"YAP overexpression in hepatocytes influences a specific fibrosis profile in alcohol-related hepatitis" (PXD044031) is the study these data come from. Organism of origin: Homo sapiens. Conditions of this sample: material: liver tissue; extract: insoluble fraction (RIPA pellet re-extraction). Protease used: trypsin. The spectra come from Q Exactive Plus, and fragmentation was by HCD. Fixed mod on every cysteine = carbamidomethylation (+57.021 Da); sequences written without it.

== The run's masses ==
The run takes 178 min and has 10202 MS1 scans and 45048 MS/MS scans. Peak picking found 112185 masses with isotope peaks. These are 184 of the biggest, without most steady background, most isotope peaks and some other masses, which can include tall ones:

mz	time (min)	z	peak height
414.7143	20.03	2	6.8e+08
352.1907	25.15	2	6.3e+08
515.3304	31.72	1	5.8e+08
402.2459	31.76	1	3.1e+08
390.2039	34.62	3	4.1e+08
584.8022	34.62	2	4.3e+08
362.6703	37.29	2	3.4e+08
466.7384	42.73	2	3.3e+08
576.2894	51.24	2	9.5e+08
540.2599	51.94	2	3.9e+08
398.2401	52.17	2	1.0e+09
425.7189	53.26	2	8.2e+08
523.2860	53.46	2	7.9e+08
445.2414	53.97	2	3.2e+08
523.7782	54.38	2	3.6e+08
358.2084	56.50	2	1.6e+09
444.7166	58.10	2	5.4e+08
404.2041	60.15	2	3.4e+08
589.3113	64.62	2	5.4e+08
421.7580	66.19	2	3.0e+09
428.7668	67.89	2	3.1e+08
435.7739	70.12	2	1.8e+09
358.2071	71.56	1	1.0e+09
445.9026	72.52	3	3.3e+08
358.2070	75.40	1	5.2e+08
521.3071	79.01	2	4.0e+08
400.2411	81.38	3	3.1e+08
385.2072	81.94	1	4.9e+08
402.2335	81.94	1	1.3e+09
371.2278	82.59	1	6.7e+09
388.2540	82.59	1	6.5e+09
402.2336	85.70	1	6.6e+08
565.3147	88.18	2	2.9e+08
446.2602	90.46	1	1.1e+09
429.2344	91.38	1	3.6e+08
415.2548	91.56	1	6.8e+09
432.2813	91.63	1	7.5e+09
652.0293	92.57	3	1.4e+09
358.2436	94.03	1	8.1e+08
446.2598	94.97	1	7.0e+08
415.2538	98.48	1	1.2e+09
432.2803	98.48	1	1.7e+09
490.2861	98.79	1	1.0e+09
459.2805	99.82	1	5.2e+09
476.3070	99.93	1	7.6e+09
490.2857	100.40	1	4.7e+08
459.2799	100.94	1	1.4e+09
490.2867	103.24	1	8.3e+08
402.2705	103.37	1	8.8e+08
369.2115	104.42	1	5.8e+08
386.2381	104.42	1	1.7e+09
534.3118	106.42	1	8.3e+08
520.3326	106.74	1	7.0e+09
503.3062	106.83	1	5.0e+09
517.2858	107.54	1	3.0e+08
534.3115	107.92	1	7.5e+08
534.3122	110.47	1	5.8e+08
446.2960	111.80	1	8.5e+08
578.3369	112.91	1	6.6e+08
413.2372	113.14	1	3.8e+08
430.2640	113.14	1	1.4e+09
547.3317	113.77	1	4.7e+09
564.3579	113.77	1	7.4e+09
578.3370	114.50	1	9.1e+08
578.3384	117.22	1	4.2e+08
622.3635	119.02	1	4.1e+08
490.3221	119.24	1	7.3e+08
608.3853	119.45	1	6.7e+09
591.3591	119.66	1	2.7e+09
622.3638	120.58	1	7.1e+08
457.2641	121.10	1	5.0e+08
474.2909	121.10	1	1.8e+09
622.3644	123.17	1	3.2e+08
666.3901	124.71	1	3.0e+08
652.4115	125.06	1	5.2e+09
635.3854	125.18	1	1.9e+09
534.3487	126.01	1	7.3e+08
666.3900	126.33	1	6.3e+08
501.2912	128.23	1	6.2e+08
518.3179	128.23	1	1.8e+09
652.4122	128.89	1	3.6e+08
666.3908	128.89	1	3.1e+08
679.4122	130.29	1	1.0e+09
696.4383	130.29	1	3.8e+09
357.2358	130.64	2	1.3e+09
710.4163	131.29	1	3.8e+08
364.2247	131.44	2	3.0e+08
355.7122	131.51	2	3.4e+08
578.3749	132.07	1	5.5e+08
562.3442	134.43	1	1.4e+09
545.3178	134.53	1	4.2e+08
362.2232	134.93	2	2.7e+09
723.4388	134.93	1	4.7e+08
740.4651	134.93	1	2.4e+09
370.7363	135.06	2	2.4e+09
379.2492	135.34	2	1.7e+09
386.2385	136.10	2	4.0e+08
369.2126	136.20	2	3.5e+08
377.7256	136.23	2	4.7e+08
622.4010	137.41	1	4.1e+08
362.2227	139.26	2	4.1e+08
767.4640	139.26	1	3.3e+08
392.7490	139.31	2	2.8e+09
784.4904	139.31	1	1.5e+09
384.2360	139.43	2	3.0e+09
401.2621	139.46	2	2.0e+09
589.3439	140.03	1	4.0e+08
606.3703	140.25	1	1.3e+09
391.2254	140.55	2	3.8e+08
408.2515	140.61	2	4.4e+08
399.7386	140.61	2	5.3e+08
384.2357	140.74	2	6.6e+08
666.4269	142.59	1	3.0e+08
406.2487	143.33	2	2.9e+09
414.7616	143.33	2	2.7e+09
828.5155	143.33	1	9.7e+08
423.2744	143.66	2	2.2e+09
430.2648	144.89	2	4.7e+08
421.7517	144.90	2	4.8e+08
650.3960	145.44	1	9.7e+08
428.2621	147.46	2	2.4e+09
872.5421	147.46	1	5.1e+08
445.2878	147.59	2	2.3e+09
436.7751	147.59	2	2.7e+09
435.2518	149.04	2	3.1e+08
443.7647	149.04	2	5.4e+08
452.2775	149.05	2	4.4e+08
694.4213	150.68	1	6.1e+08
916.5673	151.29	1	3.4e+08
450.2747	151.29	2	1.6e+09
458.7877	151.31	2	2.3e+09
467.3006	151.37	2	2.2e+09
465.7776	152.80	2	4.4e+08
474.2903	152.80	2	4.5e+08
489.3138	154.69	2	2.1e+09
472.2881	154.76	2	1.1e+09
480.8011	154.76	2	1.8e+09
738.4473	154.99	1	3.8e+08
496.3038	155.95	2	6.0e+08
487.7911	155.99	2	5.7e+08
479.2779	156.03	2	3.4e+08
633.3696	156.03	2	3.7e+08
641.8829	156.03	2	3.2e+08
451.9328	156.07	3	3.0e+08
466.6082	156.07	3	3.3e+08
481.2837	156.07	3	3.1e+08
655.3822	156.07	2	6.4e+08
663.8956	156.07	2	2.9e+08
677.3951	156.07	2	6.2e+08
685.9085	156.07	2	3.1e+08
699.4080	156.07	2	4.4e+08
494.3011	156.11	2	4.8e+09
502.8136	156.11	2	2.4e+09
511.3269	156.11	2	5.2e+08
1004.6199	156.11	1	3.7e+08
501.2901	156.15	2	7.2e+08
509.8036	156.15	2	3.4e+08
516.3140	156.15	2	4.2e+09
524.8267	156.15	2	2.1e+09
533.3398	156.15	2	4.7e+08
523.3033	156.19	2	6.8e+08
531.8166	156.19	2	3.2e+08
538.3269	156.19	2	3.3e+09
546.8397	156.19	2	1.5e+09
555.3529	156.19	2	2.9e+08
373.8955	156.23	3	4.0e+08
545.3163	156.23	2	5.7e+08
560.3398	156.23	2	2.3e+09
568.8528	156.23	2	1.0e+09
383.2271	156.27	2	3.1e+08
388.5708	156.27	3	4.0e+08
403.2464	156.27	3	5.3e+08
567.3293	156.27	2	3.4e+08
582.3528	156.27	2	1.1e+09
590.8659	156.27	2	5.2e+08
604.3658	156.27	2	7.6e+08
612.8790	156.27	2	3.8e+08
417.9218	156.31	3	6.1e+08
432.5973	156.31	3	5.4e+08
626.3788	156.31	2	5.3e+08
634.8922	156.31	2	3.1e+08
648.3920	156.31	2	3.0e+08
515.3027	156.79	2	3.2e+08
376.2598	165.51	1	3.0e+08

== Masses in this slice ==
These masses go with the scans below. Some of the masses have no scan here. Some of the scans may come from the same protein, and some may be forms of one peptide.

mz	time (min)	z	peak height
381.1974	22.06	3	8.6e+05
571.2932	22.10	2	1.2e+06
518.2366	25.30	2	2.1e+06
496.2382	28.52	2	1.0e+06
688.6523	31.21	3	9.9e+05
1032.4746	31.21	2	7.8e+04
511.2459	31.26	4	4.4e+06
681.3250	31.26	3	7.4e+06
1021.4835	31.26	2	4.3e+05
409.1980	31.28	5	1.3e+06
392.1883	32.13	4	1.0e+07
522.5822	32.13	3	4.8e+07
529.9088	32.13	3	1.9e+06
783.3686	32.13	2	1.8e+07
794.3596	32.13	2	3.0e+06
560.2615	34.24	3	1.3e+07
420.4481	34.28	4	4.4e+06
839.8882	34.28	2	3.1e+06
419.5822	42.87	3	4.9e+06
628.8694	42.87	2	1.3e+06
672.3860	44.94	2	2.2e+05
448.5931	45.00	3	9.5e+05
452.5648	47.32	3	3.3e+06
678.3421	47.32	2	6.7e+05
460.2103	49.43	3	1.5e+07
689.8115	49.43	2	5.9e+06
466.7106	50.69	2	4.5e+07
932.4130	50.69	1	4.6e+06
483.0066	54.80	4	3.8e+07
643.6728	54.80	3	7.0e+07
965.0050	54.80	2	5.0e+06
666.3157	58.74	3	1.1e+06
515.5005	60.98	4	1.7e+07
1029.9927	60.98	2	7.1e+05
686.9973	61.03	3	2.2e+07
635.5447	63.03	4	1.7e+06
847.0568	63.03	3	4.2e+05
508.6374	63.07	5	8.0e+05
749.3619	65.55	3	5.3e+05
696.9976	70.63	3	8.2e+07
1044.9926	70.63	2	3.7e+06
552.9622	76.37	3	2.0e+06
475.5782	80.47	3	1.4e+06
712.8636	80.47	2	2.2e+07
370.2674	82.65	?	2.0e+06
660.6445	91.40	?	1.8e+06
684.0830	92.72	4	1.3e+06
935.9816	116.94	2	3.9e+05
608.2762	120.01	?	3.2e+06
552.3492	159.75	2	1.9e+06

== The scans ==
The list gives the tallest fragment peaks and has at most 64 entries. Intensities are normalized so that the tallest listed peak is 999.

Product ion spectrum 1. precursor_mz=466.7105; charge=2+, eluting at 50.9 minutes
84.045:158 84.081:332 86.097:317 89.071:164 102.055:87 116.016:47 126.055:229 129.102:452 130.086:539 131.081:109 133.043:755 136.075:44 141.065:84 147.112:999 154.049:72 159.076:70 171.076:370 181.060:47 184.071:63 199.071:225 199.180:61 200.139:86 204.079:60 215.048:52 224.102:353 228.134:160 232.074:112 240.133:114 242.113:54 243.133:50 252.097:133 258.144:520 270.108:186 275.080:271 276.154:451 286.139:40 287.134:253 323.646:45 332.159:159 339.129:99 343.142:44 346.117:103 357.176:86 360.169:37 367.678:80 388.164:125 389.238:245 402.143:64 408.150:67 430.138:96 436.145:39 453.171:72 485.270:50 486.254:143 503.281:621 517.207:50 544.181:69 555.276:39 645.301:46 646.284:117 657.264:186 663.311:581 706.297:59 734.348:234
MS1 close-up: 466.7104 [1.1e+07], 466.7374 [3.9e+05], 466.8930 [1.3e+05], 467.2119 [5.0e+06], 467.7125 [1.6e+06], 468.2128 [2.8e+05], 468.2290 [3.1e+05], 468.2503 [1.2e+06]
Fragment ions: y1 at 147.112, y2 at 276.154, y3 at 389.238, y4 at 503.281, y5 at 663.311, y5++ at 332.159, y6 at 734.348, y6++ at 367.678, b2 at 199.071, b3 at 270.108, b4 at 430.138, b5 at 544.181, b6 at 657.264, y1-H2O at 129.102, y1-NH3 at 130.086, y2-H2O at 258.144, y4-H2O at 485.270, y4-NH3 at 486.254, y5-H2O at 645.301, y5-NH3 at 646.284, y5-NH3++ at 323.646, b2-H2O at 181.060, b3-H2O at 252.097, a1 at 84.045, a2 at 171.076, a3 at 242.113, a4 at 402.143, internal-SA-CO at 131.081, internal-SA-H2O at 141.065, internal-SA at 159.076, internal-NL-CO at 200.139, internal-AC-CO at 204.079, internal-NL at 228.134, internal-AC at 232.074, internal-LE at 243.133, internal-CN at 275.080, internal-ACN at 346.117, internal-NLE at 357.176, internal-CNL at 388.164, internal-CNLE at 517.207, Imm-K-NH3 at 84.081, Imm-L/I at 86.097, Imm-E at 102.055, Imm-C(cam) at 133.043
Hits: {"(-17.03)-QSACNLEK": "secure, 99%"}

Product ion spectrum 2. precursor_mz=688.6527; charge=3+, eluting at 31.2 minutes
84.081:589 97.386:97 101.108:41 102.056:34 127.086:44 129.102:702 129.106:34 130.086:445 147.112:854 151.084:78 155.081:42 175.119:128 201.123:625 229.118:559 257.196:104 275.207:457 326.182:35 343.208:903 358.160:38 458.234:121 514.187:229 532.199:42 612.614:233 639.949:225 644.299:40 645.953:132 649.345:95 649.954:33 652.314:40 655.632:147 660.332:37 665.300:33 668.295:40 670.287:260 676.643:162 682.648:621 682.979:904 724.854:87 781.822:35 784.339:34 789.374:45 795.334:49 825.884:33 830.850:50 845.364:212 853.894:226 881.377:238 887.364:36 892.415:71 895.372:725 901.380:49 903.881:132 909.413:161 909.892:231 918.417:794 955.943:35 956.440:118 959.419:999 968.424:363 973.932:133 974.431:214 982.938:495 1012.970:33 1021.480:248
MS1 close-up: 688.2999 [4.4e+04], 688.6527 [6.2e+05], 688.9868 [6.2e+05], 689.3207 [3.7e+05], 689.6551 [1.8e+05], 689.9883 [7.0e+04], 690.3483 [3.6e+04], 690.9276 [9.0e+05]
Fragment ions: y1 at 147.112, y2 at 275.207, y10++ at 660.332, y11++ at 724.854, y12++ at 789.374, y13++ at 853.894, y14++ at 918.417, y14+++ at 612.614, y15++ at 982.938, y15+++ at 655.632, b2 at 229.118, b3 at 358.160, b7 at 901.380, b12++ at 784.339, b14++ at 895.372, b15++ at 959.419, y1-H2O at 129.102, y1-NH3 at 130.086, y2-H2O at 257.196, y14-H2O++ at 909.413, y15-H2O++ at 973.932, y15-NH3++ at 974.431, a2 at 201.123, p-H2O+++ at 682.648, p-NH3+++ at 682.979, Imm-K-NH3 at 84.081, Imm-K at 101.108, Imm-E at 102.056
Hits: {"VEEEEERCQHLQAEKK plus a sodium ion in place of a proton (+21.982 Da), site not determined": "probable, 90%"}

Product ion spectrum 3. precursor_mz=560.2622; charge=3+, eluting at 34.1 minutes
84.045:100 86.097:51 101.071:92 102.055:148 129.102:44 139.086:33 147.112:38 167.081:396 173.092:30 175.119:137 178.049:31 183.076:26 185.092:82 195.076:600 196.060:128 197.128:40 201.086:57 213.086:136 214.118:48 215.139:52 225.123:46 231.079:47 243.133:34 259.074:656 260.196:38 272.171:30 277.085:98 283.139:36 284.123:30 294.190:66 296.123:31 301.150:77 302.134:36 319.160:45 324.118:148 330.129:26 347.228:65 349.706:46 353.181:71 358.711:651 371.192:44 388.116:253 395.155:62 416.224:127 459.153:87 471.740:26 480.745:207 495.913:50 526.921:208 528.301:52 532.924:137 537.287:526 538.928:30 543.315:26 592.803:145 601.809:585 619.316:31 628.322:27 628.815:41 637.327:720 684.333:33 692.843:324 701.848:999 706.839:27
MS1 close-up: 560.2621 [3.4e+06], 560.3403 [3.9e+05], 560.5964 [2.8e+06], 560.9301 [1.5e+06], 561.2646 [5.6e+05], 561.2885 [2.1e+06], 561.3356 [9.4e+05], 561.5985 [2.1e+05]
Fragment ions: y1 at 175.119, y4++ at 294.190, y5++ at 358.711, y6++ at 416.224, y7++ at 480.745, y8++ at 537.287, y9++ at 601.809, y10++ at 637.327, y11++ at 701.848, b2 at 277.085, y5-H2O++ at 349.706, y7-H2O++ at 471.740, y9-H2O++ at 592.803, y10-H2O++ at 628.322, y10-NH3++ at 628.815, y11-H2O++ at 692.843, b2-CH4SO at 213.086, b2-H2O at 259.074, b3-H2O at 388.116, b4-H2O at 459.153, a1 at 102.055, p-CH4SO+++ at 538.928, internal-EA-CO at 173.092, internal-EA-H2O at 183.076, internal-EA at 201.086, internal-EL-CO at 215.139, internal-EL-H2O at 225.123, internal-EL at 243.133, internal-EAE at 330.129, Imm-E-H2O at 84.045, Imm-L/I at 86.097, Imm-Q at 101.071
Hits: {"EM(+15.99)EAELEDERKQR": "secure, 99%"}

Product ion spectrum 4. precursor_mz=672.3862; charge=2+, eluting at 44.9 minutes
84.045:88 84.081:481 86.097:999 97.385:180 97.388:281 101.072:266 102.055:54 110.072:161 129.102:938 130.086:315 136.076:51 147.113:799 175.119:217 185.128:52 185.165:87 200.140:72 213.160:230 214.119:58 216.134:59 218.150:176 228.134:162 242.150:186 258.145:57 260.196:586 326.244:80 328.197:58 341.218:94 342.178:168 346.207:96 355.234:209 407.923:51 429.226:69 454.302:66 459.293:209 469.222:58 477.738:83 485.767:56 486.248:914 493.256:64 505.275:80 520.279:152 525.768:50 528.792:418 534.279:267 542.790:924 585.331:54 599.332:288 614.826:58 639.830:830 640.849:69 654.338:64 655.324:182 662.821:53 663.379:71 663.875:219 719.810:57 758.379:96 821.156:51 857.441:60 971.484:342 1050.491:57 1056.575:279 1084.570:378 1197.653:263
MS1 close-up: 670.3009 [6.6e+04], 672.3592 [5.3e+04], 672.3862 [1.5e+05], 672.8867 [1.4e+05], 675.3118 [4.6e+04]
Fragment ions: y1 at 147.113, y2 at 260.196, b2 at 216.134, b6 at 758.379, b7 at 857.441, b7++ at 429.226, b8 at 971.484, b8++ at 486.248, b9 at 1084.570, b9++ at 542.790, b10 at 1197.653, b10++ at 599.332, y1-H2O at 129.102, y1-NH3 at 130.086, b8-NH3++ at 477.738, b9-NH3++ at 534.279, a9 at 1056.575, p-H2O++ at 663.379, p-NH3++ at 663.875, internal-NI-CO at 200.140, internal-VN at 214.119, internal-NI at 228.134, internal-NIL at 341.218, Imm-E-H2O at 84.045, Imm-K-NH3 at 84.081, Imm-L/I at 86.097, Imm-Q at 101.072, Imm-E at 102.055
Hits: {"SKREQEVNILK": "secure, 98%"}

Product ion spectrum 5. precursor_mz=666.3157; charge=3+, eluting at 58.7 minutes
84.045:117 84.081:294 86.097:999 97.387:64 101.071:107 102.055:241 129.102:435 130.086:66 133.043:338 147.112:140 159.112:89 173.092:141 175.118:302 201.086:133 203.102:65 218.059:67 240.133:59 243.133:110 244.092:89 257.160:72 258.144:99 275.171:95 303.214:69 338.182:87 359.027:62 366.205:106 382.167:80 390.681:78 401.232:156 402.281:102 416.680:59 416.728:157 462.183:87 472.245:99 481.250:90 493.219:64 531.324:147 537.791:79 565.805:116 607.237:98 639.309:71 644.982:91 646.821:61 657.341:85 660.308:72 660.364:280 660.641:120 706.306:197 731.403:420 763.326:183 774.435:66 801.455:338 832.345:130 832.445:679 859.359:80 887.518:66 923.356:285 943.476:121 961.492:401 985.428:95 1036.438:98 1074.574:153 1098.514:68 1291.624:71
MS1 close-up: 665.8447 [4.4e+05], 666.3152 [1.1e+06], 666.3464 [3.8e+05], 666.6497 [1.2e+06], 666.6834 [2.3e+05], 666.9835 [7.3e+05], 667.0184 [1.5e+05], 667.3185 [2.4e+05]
Fragment ions: y1 at 175.118, y2 at 303.214, y3 at 402.281, y4 at 531.324, y5 at 660.364, y6 at 731.403, y6++ at 366.205, y7 at 832.445, y7++ at 416.728, y8 at 961.492, y8++ at 481.250, y9 at 1074.574, y9++ at 537.791, y11 at 1291.624, b5 at 607.237, b6 at 706.306, b7 at 763.326, b7++ at 382.167, b8 at 923.356, b8++ at 462.183, b9 at 1036.438, y4-H2O++ at 257.160, y8-H2O at 943.476, y8-H2O++ at 472.245, b8-CH4SO at 859.359, p-CH4SO+++ at 644.982, p-H2O+++ at 660.308, p-NH3+++ at 660.641, internal-TA at 173.092, internal-AE at 201.086, internal-GC at 218.059, internal-LE at 243.133, Imm-E-H2O at 84.045, Imm-K-NH3 at 84.081, Imm-L/I at 86.097, Imm-E at 102.055, Imm-C(cam) at 133.043
Hits: {"KM(+15.99)EDSVGCLETAEEVKR": "secure, 98%"}

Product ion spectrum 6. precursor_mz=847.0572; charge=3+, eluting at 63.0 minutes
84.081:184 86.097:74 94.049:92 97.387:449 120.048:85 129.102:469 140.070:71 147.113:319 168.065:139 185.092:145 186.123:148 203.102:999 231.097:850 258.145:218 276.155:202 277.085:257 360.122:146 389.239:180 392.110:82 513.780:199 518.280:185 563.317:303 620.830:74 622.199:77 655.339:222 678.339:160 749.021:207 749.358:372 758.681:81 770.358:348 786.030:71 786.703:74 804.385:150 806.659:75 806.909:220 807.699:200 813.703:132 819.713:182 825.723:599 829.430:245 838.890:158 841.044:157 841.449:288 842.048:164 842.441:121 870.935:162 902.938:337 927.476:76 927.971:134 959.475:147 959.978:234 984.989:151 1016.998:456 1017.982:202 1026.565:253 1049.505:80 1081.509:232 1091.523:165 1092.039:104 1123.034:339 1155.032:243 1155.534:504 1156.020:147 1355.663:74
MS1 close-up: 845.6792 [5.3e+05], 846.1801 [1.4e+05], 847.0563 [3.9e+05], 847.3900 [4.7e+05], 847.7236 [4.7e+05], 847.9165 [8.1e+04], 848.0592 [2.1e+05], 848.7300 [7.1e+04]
Fragment ions: y1 at 147.113, y2 at 276.155, y3 at 389.239, y4 at 518.280, y5 at 655.339, y7 at 841.449, y9 at 1026.565, y9++ at 513.780, y10++ at 563.317, y11++ at 620.830, y12 at 1355.663, y12++ at 678.339, y15++ at 829.430, y16++ at 902.938, y17++ at 959.475, y18++ at 1016.998, y19++ at 1081.509, y20++ at 1155.032, y20+++ at 770.358, b2 at 231.097, b5 at 622.199, y1-H2O at 129.102, y2-H2O at 258.145, y16-CH4SO++ at 870.935, y17-CH4SO++ at 927.476, y18-CH4SO++ at 984.989, y20-CH4SO++ at 1123.034, b3-H2O at 360.122, a2 at 203.102, p-CH4SO+++ at 825.723, p-H2O+++ at 841.044, internal-GK at 186.123, internal-EM(+15.99) at 277.085, internal-M(+15.99)ED at 392.110, Imm-K-NH3 at 84.081, Imm-L/I at 86.097, y17-CH4SO++ isotope at 927.971, y17++ isotope at 959.978, y20++ isotope at 1155.534
Hits: {"TEM(+15.99)EDLM(+15.99)SSKDDVGKSVHELEK": "secure, 99%"}

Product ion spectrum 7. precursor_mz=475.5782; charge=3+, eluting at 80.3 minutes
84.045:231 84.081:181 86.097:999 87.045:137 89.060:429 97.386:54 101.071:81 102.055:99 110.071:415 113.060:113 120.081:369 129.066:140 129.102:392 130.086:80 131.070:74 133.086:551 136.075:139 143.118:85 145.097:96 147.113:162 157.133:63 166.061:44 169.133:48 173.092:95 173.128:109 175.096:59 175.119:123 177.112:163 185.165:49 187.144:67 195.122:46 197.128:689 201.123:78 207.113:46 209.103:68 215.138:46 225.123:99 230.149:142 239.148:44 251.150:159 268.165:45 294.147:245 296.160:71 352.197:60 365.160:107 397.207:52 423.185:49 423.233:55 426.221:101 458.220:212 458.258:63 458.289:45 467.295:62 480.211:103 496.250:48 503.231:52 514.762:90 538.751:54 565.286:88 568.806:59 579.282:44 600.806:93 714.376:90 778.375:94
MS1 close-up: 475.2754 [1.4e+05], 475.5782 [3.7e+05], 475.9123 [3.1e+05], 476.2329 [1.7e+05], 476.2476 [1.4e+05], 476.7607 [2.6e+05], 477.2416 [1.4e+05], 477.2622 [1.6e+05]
Fragment ions: y1 at 147.113, y2 at 294.147, y4 at 480.211, y5 at 579.282, y7 at 778.375, y8++ at 458.220, y9++ at 514.762, y10++ at 565.286, y11++ at 600.806, b2 at 225.123, b3 at 296.160, b4 at 397.207, y1-H2O at 129.102, y1-NH3 at 130.086, y2-CH4SO at 230.149, y7-CH4SO at 714.376, y8-CH4SO++ at 426.221, y11-CH4SO++ at 568.806, b2-H2O at 207.113, a1 at 84.045, a2 at 197.128, a3 at 268.165, internal-AT-CO at 145.097, internal-AT at 173.092, internal-TL-CO at 187.144, internal-HA at 209.103, internal-TL at 215.138, internal-LH at 251.150, internal-TLH at 352.197, internal-ATLH at 423.233, Imm-K-NH3 at 84.081, Imm-L/I at 86.097, Imm-Q at 101.071, Imm-H at 110.071
Hits: {"(-17.03)-QIATLHAQVADM(+15.99)K": "secure, 99%"}

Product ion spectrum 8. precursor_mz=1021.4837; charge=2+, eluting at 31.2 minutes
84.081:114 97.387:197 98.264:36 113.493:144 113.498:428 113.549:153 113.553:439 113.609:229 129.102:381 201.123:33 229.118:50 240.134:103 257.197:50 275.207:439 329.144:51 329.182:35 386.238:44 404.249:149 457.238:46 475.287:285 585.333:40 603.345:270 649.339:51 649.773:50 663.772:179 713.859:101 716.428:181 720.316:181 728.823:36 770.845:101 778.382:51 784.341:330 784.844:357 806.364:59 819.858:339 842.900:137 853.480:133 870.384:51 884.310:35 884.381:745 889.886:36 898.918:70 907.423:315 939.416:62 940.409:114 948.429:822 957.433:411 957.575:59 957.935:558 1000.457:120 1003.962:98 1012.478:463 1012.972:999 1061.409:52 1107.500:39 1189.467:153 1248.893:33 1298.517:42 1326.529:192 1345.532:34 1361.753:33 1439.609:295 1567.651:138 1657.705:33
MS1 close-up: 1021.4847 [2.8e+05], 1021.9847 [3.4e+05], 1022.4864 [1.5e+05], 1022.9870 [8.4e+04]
Relative to scan 2, the neutral mass is about 21.98 Da lighter. Recurring here: scan 2's b2, b12++ and y2. Moved by the same mass, divided by the ion's charge: scan 2's b14++ to 884.381, b15++ to 948.429, y10++ to 649.339, y11++ to 713.859, y12++ to 778.382.
Fragment ions: y2 at 275.207, y3 at 404.249, y4 at 475.287, y5 at 603.345, y6 at 716.428, y7 at 853.480, y10++ at 649.339, y11++ at 713.859, y12++ at 778.382, y13++ at 842.900, y14++ at 907.423, b2 at 229.118, b8 at 1061.409, b9 at 1189.467, b10 at 1326.529, b10++ at 663.772, b11 at 1439.609, b11++ at 720.316, b12 at 1567.651, b12++ at 784.341, b13++ at 819.858, b14++ at 884.381, b15++ at 948.429, y1-H2O at 129.102, y2-H2O at 257.197, y3-H2O at 386.238, y5-H2O at 585.333, y14-NH3++ at 898.918, b15-H2O++ at 939.416, a2 at 201.123, p-H2O++ at 1012.478, p-NH3++ at 1012.972, internal-QAE at 329.144, internal-AEK at 329.182, internal-QAEK at 457.238, Imm-K-NH3 at 84.081, b12++ isotope at 784.844
Hits: {"VEEEEERCQHLQAEKK": "secure, 99%"}

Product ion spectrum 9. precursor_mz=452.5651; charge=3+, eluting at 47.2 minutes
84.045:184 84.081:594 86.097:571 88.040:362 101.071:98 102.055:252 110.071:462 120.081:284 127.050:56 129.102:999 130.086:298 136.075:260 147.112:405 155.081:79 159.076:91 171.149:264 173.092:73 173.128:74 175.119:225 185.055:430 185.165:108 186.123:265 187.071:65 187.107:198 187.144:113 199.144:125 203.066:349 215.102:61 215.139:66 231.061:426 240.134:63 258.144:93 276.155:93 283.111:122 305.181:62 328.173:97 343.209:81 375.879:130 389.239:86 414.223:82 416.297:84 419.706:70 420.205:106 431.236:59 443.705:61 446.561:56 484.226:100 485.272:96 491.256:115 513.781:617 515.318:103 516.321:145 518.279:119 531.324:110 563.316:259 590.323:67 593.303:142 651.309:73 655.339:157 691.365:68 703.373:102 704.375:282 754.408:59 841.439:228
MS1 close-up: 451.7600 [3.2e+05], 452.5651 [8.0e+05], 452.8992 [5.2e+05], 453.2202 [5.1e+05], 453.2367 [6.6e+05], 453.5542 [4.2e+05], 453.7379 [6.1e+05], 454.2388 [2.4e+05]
Compared with scan 6, this peptide measures about 1183.48 Da lighter. The peaks in common include that scan's y1, y2, y3, y4, y5, y7, y9++ and y10++.
Fragment ions: y1 at 147.112, y2 at 276.155, y3 at 389.239, y4 at 518.279, y5 at 655.339, y5++ at 328.173, y6 at 754.408, y7 at 841.439, y8++ at 485.272, y9++ at 513.781, y10++ at 563.316, y10+++ at 375.879, y11+++ at 414.223, b2 at 231.061, b8++ at 419.706, b9++ at 484.226, y1-H2O at 129.102, y1-NH3 at 130.086, y2-H2O at 258.144, a1 at 88.040, a2 at 203.066, p-H2O+++ at 446.561, internal-GK at 186.123, internal-SV at 187.107, internal-DV at 215.102, Imm-E-H2O at 84.045, Imm-K-NH3 at 84.081, Imm-L/I at 86.097, Imm-E at 102.055, Imm-H at 110.071
Hits: {"DDVGKSVHELEK": "secure, 99%"}

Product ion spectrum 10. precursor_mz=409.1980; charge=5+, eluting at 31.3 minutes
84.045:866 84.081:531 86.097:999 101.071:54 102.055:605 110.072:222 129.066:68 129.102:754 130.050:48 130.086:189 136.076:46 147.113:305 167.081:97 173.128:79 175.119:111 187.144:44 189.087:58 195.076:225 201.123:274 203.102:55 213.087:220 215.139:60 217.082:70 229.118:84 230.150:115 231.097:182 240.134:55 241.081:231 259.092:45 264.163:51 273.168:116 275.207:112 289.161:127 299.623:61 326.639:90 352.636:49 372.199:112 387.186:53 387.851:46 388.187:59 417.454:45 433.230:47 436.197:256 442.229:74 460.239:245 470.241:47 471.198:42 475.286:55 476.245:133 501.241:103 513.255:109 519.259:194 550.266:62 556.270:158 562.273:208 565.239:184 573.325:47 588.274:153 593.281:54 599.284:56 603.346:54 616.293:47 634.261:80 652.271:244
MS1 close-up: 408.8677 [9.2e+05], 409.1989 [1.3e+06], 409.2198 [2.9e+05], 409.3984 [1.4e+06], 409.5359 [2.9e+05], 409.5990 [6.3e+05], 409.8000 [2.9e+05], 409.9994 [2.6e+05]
The same neutral mass as scan 8, at another charge and at about the same time. The peaks in common include that scan's b2, y2, y4 and y5.
Fragment ions: y1 at 147.113, y2 at 275.207, y4 at 475.286, y5 at 603.346, y10+++ at 433.230, y11+++ at 476.245, y12+++ at 519.259, y13+++ at 562.273, b2 at 229.118, y1-H2O at 129.102, y1-NH3 at 130.086, a2 at 201.123, internal-LQAE at 442.229, Imm-E-H2O at 84.045, Imm-K-NH3 at 84.081, Imm-L/I at 86.097, Imm-Q at 101.071, Imm-E at 102.055, Imm-H at 110.072
Hits: {"VEEEEERCQHLQAEKK": "secure, 99%"}
Probable co-eluting peptide: TKTEISEM(+15.99)NR, charge 3, m/z 408.87; its peaks: y1 at 175.119, b2 at 230.150, y2 at 289.161, y3 at 436.197, b4 at 460.239, y4 at 565.239, b5 at 573.325, y5 at 652.271

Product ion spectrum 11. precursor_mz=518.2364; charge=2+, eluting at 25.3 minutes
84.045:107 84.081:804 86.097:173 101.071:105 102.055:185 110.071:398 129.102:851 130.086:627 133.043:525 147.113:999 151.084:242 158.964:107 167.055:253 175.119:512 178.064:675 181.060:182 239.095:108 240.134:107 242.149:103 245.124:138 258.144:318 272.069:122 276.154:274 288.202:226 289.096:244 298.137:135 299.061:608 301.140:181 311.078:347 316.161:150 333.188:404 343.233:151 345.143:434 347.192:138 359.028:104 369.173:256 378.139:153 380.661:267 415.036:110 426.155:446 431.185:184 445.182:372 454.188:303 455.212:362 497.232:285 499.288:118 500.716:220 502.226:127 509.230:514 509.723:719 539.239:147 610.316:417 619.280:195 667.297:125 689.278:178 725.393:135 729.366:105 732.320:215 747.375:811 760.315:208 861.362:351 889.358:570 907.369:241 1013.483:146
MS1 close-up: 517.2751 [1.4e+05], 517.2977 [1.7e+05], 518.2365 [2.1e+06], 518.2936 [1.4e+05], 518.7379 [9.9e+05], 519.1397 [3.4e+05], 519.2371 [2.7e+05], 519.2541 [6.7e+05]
Fragment ions: no ion series assigned
Hits: none found

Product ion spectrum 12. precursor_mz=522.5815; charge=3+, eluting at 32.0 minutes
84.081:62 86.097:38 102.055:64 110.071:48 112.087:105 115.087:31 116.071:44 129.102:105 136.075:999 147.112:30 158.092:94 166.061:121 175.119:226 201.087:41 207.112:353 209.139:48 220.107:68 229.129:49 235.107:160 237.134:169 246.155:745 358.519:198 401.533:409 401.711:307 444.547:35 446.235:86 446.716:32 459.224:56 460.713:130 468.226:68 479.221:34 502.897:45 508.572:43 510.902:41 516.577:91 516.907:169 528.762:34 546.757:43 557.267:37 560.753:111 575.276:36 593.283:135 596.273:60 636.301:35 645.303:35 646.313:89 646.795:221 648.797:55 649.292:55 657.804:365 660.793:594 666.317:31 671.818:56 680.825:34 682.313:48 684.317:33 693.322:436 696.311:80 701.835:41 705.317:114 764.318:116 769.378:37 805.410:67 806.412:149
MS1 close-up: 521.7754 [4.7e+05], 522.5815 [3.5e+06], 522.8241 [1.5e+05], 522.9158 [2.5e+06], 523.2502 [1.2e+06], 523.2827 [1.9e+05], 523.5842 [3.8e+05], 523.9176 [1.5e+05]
Fragment ions: y1 at 175.119, y2 at 246.155, y4 at 446.235, y5 at 575.276, y6 at 646.313, y7++ at 401.711, y8++ at 459.224, y10+++ at 401.533, y11++ at 666.317, y11+++ at 444.547, y12++ at 701.835, y12+++ at 468.226, b2 at 235.107, b5 at 649.292, b6 at 764.318, b7++ at 460.713, b9++ at 560.753, b10++ at 596.273, b11++ at 660.793, b12++ at 696.311, y1-NH3 at 158.092, y2-NH3 at 229.129, y5-H2O at 557.267, y9-NH3++ at 528.762, y10-NH3++ at 593.283, y11-NH3++ at 657.804, y12-NH3++ at 693.322, a2 at 207.112, p-H2O+++ at 516.577, p-NH3+++ at 516.907, internal-AE at 201.087, Imm-E at 102.055, Imm-R-NH3 at 112.087, Imm-Y at 136.075
Hits: {"YAEERDRAEAEAR": "secure, 99%"}

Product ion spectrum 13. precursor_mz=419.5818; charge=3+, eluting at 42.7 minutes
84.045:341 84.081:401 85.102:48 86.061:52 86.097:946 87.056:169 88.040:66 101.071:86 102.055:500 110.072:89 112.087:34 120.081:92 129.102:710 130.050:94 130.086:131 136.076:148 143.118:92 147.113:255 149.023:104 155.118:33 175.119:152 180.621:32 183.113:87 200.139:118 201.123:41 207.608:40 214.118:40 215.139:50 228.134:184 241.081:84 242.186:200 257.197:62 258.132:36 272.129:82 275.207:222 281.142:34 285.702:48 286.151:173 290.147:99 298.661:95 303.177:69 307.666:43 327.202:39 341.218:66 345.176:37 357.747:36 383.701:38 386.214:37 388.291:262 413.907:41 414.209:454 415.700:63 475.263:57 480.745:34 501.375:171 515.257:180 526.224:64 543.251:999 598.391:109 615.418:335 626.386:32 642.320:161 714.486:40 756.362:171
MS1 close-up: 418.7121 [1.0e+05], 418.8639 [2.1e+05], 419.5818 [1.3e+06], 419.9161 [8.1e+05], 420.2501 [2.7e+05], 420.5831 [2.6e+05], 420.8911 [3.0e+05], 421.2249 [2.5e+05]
Fragment ions: y1 at 147.113, y2 at 275.207, y3 at 388.291, y4 at 501.375, y5 at 615.418, y6 at 714.486, y6++ at 357.747, b2 at 286.151, b3 at 414.209, b3++ at 207.608, b4 at 543.251, b4++ at 272.129, b5 at 642.320, b6 at 756.362, y1-H2O at 129.102, y1-NH3 at 130.086, y2-H2O at 257.197, y5-NH3 at 598.391, b4-NH3 at 526.224, a3 at 386.214, a4 at 515.257, p-NH3+++ at 413.907, internal-NI-CO at 200.139, internal-VN at 214.118, internal-NI at 228.134, internal-LK at 242.186, internal-VNI at 327.202, internal-NIL at 341.218, Imm-E-H2O at 84.045, Imm-K-NH3 at 84.081, Imm-L/I at 86.097, Imm-N at 87.056, Imm-Q at 101.071, Imm-E at 102.055, Imm-R-NH3 at 112.087
Hits: {"REQEVNILKK": "secure, 99%"}

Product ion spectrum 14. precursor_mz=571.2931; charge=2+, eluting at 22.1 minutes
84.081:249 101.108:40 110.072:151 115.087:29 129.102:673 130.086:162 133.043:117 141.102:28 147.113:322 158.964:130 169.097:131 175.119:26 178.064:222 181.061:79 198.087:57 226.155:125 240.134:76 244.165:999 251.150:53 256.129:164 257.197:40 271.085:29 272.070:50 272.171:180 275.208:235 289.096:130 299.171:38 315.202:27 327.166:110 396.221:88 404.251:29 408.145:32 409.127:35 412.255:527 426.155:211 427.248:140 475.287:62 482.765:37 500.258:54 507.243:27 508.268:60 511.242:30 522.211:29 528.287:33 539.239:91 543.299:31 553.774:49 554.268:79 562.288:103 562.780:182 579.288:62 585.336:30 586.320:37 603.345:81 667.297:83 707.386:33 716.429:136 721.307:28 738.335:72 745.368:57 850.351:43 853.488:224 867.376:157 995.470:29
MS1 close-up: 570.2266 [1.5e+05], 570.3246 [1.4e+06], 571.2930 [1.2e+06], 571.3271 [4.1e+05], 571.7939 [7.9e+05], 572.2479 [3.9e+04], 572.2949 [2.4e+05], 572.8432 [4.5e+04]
Compared with scan 8, this peptide measures about 900.38 Da lighter. The peaks in common include that scan's y2, y3, y4, y5, y6 and y7. Moved by the same mass: scan 8's b10 to 426.155 (b3 here), b11 to 539.239 (b4 here).
Fragment ions: y1 at 147.113, y2 at 275.208, y3 at 404.251, y4 at 475.287, y5 at 603.345, y6 at 716.429, y7 at 853.488, y7++ at 427.248, b2 at 289.096, b3 at 426.155, b4 at 539.239, b5 at 667.297, b6 at 738.335, b7 at 867.376, b8 at 995.470, y1-H2O at 129.102, y1-NH3 at 130.086, y2-H2O at 257.197, y5-H2O at 585.336, y5-NH3 at 586.320, y8-NH3++ at 482.765, b2-H2O at 271.085, b2-NH3 at 272.070, b3-H2O at 408.145, b3-NH3 at 409.127, b4-NH3 at 522.211, b6-NH3 at 721.307, b7-NH3 at 850.351, a1 at 133.043, a4 at 511.242, p-H2O++ at 562.288, p-NH3++ at 562.780, Imm-K-NH3 at 84.081, Imm-K at 101.108, Imm-H at 110.072
Hits: {"CQHLQAEKK": "secure, 99%"}

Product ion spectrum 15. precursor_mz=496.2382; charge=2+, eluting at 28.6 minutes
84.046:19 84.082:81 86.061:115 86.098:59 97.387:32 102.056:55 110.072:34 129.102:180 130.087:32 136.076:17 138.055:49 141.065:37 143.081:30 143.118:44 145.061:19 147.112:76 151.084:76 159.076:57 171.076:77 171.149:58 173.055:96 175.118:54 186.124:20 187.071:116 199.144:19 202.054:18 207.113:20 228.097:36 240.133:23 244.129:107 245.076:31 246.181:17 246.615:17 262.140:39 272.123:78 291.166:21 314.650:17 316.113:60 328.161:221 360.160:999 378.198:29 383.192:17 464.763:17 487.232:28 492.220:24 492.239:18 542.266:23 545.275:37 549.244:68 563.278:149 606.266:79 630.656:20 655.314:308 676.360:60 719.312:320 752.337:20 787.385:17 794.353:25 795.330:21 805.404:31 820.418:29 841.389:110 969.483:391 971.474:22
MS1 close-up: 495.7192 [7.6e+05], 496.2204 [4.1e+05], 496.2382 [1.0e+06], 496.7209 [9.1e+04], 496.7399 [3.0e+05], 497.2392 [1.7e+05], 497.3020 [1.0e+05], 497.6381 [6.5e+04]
Fragment ions: y1 at 147.112, y3 at 291.166, y4 at 378.198, y5 at 492.239, y6 at 563.278, y7 at 676.360, y8 at 805.404, b2 at 187.071, b3 at 316.113, y1-H2O at 129.102, y1-NH3 at 130.087, y2-H2O at 186.124, a2 at 159.076, p-H2O++ at 487.232, Imm-E-H2O at 84.046, Imm-K-NH3 at 84.082, Imm-L/I at 86.098, Imm-E at 102.056
Hits: {"ADEIANSSGK": "secure, 98%"}

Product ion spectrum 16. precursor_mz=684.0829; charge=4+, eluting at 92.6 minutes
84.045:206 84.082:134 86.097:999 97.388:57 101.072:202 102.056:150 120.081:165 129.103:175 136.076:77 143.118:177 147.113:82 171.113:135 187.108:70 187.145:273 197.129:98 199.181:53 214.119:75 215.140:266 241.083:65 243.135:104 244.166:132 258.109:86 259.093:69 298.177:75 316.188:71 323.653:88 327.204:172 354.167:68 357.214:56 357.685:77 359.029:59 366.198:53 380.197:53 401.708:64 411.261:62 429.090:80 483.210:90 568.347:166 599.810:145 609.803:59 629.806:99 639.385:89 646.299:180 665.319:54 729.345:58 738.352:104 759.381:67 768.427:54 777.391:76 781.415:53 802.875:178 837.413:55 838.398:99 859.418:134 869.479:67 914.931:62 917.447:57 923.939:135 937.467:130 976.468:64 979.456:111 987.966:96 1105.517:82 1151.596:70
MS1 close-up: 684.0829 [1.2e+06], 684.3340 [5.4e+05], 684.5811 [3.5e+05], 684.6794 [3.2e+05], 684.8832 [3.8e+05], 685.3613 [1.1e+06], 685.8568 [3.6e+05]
Fragment ions: y1 at 147.113, y8 at 976.468, y9 at 1105.517, y10++ at 609.803, y12++ at 738.352, y13++ at 802.875, y14++ at 859.418, y15++ at 923.939, y16++ at 987.966, b5 at 646.299, b5++ at 323.653, b6 at 759.381, b6++ at 380.197, b10++ at 629.806, y1-H2O at 129.103, y11-NH3++ at 665.319, y12-H2O++ at 729.345, y15-H2O++ at 914.931, y16-NH3++ at 979.456, Imm-E-H2O at 84.045, Imm-K-NH3 at 84.082, Imm-L/I at 86.097, Imm-Q at 101.072, Imm-E at 102.056
Hits: {"KM(+15.99)QQNIQELEEQLEEEESARQK": "probable, 90%"}

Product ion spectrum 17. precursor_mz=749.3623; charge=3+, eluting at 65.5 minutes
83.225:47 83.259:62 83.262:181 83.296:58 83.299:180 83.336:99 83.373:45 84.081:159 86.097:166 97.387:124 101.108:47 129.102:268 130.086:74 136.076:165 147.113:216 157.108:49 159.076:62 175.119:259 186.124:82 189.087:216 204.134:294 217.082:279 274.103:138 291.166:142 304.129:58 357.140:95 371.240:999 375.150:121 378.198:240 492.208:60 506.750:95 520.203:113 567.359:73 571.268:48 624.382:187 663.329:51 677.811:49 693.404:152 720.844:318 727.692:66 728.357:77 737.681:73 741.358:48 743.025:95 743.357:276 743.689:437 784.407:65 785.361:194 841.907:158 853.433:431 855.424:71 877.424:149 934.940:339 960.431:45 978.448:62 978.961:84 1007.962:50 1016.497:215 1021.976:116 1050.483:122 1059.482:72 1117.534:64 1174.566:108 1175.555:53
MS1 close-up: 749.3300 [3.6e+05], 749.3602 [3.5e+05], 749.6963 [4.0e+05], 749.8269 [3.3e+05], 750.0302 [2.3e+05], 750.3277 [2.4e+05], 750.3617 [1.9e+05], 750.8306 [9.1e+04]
Compared with scan 15, the neutral mass is about 1254.60 Da heavier. Recurring here: that scan's y1, y3 and y4.
Fragment ions: y1 at 147.113, y2 at 204.134, y3 at 291.166, y4 at 378.198, b6 at 741.358, b8++ at 506.750, b9++ at 571.268, b11++ at 663.329, b12++ at 720.844, b13++ at 785.361, b14++ at 841.907, b15++ at 877.424, b16++ at 934.940, b17++ at 978.448, b18++ at 1021.976, b19++ at 1050.483, y1-H2O at 129.102, y1-NH3 at 130.086, y2-H2O at 186.124, p-H2O+++ at 743.357, p-NH3+++ at 743.689, internal-AN(+0.98)S at 274.103, Imm-K-NH3 at 84.081, Imm-L/I at 86.097, Imm-K at 101.108
Hits: {"RQAQQERDELADEIAN(+0.98)SSGK": "secure, 99%"}

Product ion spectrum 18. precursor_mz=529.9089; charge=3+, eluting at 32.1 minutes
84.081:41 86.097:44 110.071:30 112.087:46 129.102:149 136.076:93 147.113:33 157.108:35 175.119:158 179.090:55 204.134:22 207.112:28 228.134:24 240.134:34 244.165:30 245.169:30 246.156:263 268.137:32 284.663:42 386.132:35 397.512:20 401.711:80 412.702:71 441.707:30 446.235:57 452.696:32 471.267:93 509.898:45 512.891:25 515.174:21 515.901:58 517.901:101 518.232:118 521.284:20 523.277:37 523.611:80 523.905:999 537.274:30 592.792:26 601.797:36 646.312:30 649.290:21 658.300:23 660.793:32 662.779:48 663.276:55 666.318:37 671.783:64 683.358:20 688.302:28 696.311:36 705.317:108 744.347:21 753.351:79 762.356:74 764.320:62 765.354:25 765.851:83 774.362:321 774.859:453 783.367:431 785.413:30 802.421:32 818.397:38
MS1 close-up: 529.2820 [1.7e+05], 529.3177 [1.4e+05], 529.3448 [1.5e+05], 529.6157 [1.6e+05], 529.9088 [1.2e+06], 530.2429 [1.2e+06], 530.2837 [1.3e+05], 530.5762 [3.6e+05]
Against scan 12, this peptide measures about 21.98 Da heavier. The peaks in common include that scan's y1, y2, y4, y6 and y7++. Shifted by that mass, divided by the ion's charge: scan 12's b11++ to 671.783.
Fragment ions: y1 at 175.119, y2 at 246.156, y4 at 446.235, y6 at 646.312, y7 at 802.421, y7++ at 401.711, y9++ at 537.274, y10++ at 601.797, b3 at 386.132, b4 at 515.174, b11++ at 671.783, y1-H2O at 157.108, y10-H2O++ at 592.792, b11-H2O++ at 662.779, b11-NH3++ at 663.276, a2 at 207.112, p-H2O+++ at 523.905, Imm-R-NH3 at 112.087, Imm-Y at 136.076
Hits: {"YAEERDRAEAEAR + a sodium ion in place of a proton (+21.982 Da) (site open)": "probable, 90%"}

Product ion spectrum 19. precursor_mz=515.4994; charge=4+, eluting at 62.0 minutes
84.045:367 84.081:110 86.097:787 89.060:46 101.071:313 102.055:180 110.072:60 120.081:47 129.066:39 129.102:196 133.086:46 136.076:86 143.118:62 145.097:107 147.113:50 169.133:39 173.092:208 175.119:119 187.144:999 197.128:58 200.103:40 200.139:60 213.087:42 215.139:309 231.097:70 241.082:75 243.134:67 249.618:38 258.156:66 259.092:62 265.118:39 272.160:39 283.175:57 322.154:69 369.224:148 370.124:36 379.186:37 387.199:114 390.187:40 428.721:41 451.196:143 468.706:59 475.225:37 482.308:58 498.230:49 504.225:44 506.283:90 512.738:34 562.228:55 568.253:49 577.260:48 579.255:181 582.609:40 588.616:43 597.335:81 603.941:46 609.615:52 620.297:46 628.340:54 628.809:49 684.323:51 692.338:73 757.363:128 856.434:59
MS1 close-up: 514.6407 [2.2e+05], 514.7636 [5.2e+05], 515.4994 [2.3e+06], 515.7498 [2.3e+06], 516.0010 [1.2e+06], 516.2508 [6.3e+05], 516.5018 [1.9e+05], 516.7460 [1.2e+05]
Fragment ions: y1 at 175.119, y2 at 322.154, y3 at 451.196, y4 at 579.255, y5 at 692.338, b2 at 215.139, b10+++ at 390.187, b11++ at 620.297, b12++ at 684.323, y2-CH4SO at 258.156, y3-CH4SO at 387.199, y4-NH3 at 562.228, y5-CH4SO at 628.340, b2-H2O at 197.128, a2 at 187.144, internal-AQ at 200.103, internal-AK at 200.139, internal-EE-CO at 231.097, internal-EE-H2O at 241.082, internal-LE at 243.134, internal-EE at 259.092, Imm-E-H2O at 84.045, Imm-K-NH3 at 84.081, Imm-L/I at 86.097, Imm-Q at 101.071, Imm-E at 102.055, Imm-H at 110.072
Hits: {"TLEEEAKTHEAQIQEM(+15.99)R": "secure, 99%"}

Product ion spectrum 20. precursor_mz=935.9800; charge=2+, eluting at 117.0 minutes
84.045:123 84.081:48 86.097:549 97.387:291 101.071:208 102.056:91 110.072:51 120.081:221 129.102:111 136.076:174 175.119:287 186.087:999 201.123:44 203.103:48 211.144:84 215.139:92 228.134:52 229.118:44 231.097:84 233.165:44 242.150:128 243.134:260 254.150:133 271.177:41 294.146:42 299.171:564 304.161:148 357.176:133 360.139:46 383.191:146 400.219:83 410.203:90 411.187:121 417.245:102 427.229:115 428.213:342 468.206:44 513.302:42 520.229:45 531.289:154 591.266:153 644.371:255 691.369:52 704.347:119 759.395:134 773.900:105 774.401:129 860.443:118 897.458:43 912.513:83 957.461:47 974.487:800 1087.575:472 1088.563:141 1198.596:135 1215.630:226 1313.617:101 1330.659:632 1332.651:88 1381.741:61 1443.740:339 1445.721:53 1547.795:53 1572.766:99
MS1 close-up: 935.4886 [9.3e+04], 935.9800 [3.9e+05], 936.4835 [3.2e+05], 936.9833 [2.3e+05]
Fragment ions: y1 at 175.119, y2 at 304.161, y3 at 417.245, y4 at 531.289, y5 at 644.371, y6 at 759.395, y7 at 860.443, y8 at 974.487, y9 at 1087.575, y10 at 1215.630, y11 at 1330.659, y12 at 1443.740, b2 at 186.087, b3 at 299.171, b4 at 428.213, b8 at 897.458, y3-NH3 at 400.219, y8-NH3 at 957.461, y10-NH3 at 1198.596, b4-H2O at 410.203, b4-NH3 at 411.187, a3 at 271.177, internal-ID-CO at 201.123, internal-LQ(+0.98)-CO at 215.139, internal-NL at 228.134, internal-ID at 229.118, internal-QI at 242.150, internal-LQ(+0.98) at 243.134, internal-NLQ(+0.98) at 357.176, Imm-E-H2O at 84.045, Imm-L/I at 86.097, Imm-Q at 101.071, Imm-E at 102.056
Hits: {"ANLQ(+0.98)IDQINTDLNLER": "secure, 99%"}

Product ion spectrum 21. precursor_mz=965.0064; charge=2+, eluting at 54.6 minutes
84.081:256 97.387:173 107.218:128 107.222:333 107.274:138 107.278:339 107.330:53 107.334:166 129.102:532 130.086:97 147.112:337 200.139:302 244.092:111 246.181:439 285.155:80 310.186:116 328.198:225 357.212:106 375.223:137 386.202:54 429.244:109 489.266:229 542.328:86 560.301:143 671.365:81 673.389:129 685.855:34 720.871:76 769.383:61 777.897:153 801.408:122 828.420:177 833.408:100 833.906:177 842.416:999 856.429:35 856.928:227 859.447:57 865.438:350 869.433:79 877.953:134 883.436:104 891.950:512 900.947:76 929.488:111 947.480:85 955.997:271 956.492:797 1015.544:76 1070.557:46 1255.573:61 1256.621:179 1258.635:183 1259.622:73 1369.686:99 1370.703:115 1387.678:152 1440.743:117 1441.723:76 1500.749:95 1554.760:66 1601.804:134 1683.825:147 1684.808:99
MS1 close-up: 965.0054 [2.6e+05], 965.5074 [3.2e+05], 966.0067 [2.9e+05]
Fragment ions: y1 at 147.112, y2 at 246.181, y3 at 375.223, y4 at 489.266, y5 at 560.301, y6 at 673.389, y8 at 859.447, y9 at 1015.544, y11 at 1258.635, y12 at 1387.678, y13 at 1500.749, y14 at 1601.804, y14++ at 801.408, y15++ at 865.438, y16++ at 929.488, b2 at 200.139, b3 at 328.198, b4 at 429.244, b5 at 542.328, b6 at 671.365, b9 at 1070.557, b11 at 1256.621, b13 at 1440.743, b13++ at 720.871, b14++ at 777.897, b15 at 1683.825, b15++ at 842.416, b16++ at 891.950, y1-H2O at 129.102, y1-NH3 at 130.086, y3-H2O at 357.212, y15-H2O++ at 856.429, y15-NH3++ at 856.928, b3-H2O at 310.186, b14-NH3++ at 769.383, b15-H2O++ at 833.408, b15-NH3++ at 833.906, b16-NH3++ at 883.436, p-H2O++ at 955.997, p-NH3++ at 956.492, internal-EN at 244.092, Imm-K-NH3 at 84.081
Hits: {"AKQTLENERGELANEVK": "secure, 99%"}

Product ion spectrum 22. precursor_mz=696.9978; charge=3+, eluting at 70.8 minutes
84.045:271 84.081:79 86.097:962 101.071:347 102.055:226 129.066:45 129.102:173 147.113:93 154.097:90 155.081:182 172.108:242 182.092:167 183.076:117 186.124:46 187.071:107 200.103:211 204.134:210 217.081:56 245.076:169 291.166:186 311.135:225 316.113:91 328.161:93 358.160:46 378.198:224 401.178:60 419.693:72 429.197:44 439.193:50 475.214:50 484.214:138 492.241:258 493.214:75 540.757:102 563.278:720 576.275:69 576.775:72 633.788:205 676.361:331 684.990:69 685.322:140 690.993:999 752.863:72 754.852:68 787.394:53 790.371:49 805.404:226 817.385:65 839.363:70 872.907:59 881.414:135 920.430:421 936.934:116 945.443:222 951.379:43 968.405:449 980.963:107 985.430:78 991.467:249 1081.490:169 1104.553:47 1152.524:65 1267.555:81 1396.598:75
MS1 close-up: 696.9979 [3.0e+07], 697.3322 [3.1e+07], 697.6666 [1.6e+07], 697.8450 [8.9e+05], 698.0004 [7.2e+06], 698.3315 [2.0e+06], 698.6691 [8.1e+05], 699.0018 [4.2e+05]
Relative to scan 15, this peptide measures about 1097.51 Da heavier. The peaks in common include that scan's y1, y3, y4, y5, y6, y7 and y8.
Fragment ions: y1 at 147.113, y2 at 204.134, y3 at 291.166, y4 at 378.198, y5 at 492.241, y6 at 563.278, y7 at 676.361, y8 at 805.404, y9 at 920.430, y10 at 991.467, y11 at 1104.553, y14++ at 752.863, y15++ at 817.385, y16++ at 881.414, y17++ at 945.443, y18++ at 980.963, b2 at 200.103, b3 at 328.161, b8 at 985.430, b8++ at 493.214, y1-H2O at 129.102, y2-H2O at 186.124, y5-NH3 at 475.214, y8-H2O at 787.394, y16-NH3++ at 872.907, y17-NH3++ at 936.934, b2-H2O at 182.092, b2-NH3 at 183.076, b3-NH3 at 311.135, b4-NH3 at 439.193, b7-NH3 at 839.363, b7-H2O++ at 419.693, b8-NH3 at 968.405, b8-H2O++ at 484.214, b9-NH3 at 1081.490, b9-H2O++ at 540.757, b10-NH3 at 1152.524, b10-H2O++ at 576.275, b11-NH3 at 1267.555, b11-H2O++ at 633.788, b12-NH3 at 1396.598, b13-H2O++ at 754.852, b14-H2O++ at 790.371, a1 at 101.071, a2 at 172.108, p-H2O+++ at 690.993, internal-AD at 187.071, internal-DE-CO at 217.081, internal-DE at 245.076, internal-ADE at 316.113, internal-DEL at 358.160, internal-ERD at 401.178, internal-DELA at 429.197, Imm-E-H2O at 84.045, Imm-K-NH3 at 84.081, Imm-L/I at 86.097, Imm-E at 102.055, b10-H2O++ isotope at 576.775
Hits: {"QAQQERDELADEIANSSGK": "secure, 99%"}

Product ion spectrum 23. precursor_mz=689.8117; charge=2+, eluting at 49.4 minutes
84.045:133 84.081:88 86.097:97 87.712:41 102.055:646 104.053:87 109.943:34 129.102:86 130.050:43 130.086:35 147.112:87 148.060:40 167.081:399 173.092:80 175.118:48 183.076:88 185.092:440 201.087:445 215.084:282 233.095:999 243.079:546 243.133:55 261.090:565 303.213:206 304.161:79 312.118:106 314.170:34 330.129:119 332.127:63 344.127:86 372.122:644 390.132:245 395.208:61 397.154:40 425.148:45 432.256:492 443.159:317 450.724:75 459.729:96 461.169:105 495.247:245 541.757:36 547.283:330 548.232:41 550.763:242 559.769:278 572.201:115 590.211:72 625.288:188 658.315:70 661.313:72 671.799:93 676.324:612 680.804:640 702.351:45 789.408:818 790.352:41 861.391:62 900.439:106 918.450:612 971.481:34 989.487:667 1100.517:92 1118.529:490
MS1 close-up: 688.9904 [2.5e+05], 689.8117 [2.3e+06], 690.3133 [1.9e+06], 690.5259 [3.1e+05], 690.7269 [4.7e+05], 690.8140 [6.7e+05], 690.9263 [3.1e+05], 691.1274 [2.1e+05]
Fragment ions: y1 at 147.112, y2 at 303.213, y3 at 432.256, y4 at 547.283, y5 at 676.324, y6 at 789.408, y6++ at 395.208, y7 at 918.450, y7++ at 459.729, y8 at 989.487, y8++ at 495.247, y9 at 1118.529, y9++ at 559.769, y10++ at 625.288, b2 at 261.090, b3 at 390.132, b4 at 461.169, b5 at 590.211, y1-H2O at 129.102, y1-NH3 at 130.086, y5-H2O at 658.315, y7-H2O at 900.439, y7-H2O++ at 450.724, y8-H2O at 971.481, y9-H2O at 1100.517, y9-H2O++ at 550.763, b2-H2O at 243.079, b3-H2O at 372.122, b4-H2O at 443.159, b5-H2O at 572.201, a1 at 102.055, a2 at 233.095, p-H2O++ at 680.804, internal-EA-CO at 173.092, internal-EA-H2O at 183.076, internal-EA at 201.087, internal-EL at 243.133, internal-EAE-H2O at 312.118, internal-AEL at 314.170, internal-EAE at 330.129, internal-MEA at 332.127, Imm-E-H2O at 84.045, Imm-K-NH3 at 84.081, Imm-L/I at 86.097, Imm-M at 104.053
Hits: {"EMEAELEDERK": "secure, 99%"}

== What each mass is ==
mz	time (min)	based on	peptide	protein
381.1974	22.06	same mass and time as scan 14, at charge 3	CQHLQAEKK	MYH9
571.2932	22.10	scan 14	CQHLQAEKK	MYH9
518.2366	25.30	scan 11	unknown	-
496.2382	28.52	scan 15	ADEIANSSGK	MYH9
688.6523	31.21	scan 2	VEEEEERCQHLQAEKK plus a sodium ion in place of a proton (+21.982 Da), site not determined	MYH9
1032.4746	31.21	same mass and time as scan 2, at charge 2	VEEEEERCQHLQAEKK + a sodium ion in place of a proton (+21.982 Da) (site open)	MYH9
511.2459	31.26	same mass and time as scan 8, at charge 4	VEEEEERCQHLQAEKK	MYH9
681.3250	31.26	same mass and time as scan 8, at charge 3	VEEEEERCQHLQAEKK	MYH9
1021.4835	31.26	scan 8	VEEEEERCQHLQAEKK	MYH9
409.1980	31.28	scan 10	VEEEEERCQHLQAEKK	MYH9
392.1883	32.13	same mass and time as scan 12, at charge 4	YAEERDRAEAEAR	MYH9 (or a close relative)
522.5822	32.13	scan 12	YAEERDRAEAEAR	MYH9 (or a close relative)
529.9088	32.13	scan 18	YAEERDRAEAEAR with a sodium ion in place of a proton (+21.982 Da); the site is not settled	MYH9 (or a close relative)
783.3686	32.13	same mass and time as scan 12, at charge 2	YAEERDRAEAEAR	MYH9 (or a close relative)
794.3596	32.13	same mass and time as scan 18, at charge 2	YAEERDRAEAEAR, carrying a sodium ion in place of a proton (+21.982 Da) at an undetermined site	MYH9 (or a close relative)
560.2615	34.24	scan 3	EM(+15.99)EAELEDERKQR	MYH9
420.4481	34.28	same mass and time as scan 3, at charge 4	EM(+15.99)EAELEDERKQR	MYH9
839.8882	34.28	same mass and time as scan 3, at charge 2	EM(+15.99)EAELEDERKQR	MYH9
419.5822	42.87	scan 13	REQEVNILKK	MYH9
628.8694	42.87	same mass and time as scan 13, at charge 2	REQEVNILKK	MYH9
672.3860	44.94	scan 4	SKREQEVNILK	MYH9
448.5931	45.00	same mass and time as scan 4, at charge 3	SKREQEVNILK	MYH9
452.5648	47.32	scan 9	DDVGKSVHELEK	MYH9
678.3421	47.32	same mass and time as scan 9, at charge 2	DDVGKSVHELEK	MYH9
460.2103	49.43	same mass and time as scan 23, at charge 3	EMEAELEDERK	MYH9
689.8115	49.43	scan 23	EMEAELEDERK	MYH9
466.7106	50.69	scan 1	(-17.03)-QSACNLEK	MYH9
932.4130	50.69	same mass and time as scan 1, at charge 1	(-17.03)-QSACNLEK	MYH9
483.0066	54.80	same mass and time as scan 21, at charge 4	AKQTLENERGELANEVK	MYH9
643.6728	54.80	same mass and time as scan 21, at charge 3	AKQTLENERGELANEVK	MYH9
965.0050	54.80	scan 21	AKQTLENERGELANEVK	MYH9
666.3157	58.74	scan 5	KM(+15.99)EDSVGCLETAEEVKR	MYH9
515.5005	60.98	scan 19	TLEEEAKTHEAQIQEM(+15.99)R	MYH9
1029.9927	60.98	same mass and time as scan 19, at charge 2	TLEEEAKTHEAQIQEM(+15.99)R	MYH9
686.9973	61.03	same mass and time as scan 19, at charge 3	TLEEEAKTHEAQIQEM(+15.99)R	MYH9
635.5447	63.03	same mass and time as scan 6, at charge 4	TEM(+15.99)EDLM(+15.99)SSKDDVGKSVHELEK	MYH9
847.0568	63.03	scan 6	TEM(+15.99)EDLM(+15.99)SSKDDVGKSVHELEK	MYH9
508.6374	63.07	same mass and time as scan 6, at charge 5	TEM(+15.99)EDLM(+15.99)SSKDDVGKSVHELEK	MYH9
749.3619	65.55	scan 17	RQAQQERDELADEIAN(+0.98)SSGK	MYH9
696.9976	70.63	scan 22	QAQQERDELADEIANSSGK	MYH9
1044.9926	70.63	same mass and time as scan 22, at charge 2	QAQQERDELADEIANSSGK	MYH9
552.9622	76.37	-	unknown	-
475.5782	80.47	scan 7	(-17.03)-QIATLHAQVADM(+15.99)K	MYH9
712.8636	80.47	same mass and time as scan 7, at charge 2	(-17.03)-QIATLHAQVADM(+15.99)K	MYH9
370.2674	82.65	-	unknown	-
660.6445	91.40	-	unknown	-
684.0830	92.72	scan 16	KM(+15.99)QQNIQELEEQLEEEESARQK	MYH9
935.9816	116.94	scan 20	ANLQ(+0.98)IDQINTDLNLER	MYH9
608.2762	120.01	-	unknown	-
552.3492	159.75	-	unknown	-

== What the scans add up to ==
- Scans 1, 2, 3, 4, 5, 6, 7, 8, 9, 10, 12, 13, 14, 15, 16, 17, 18, 19, 20, 21, 22 and 23: 19 peptides of Myosin-9 (MYH9, P35579). These scans cover residues 924-961, 1163-1191, 1218-1234, 1358-1370, 1372-1388, 1434-1441, 1460-1472, 1504-1525, 1593-1605, 1697-1716 and 1755-1770 of its 1960 residues. 1 of the peptides could also come from a close relative.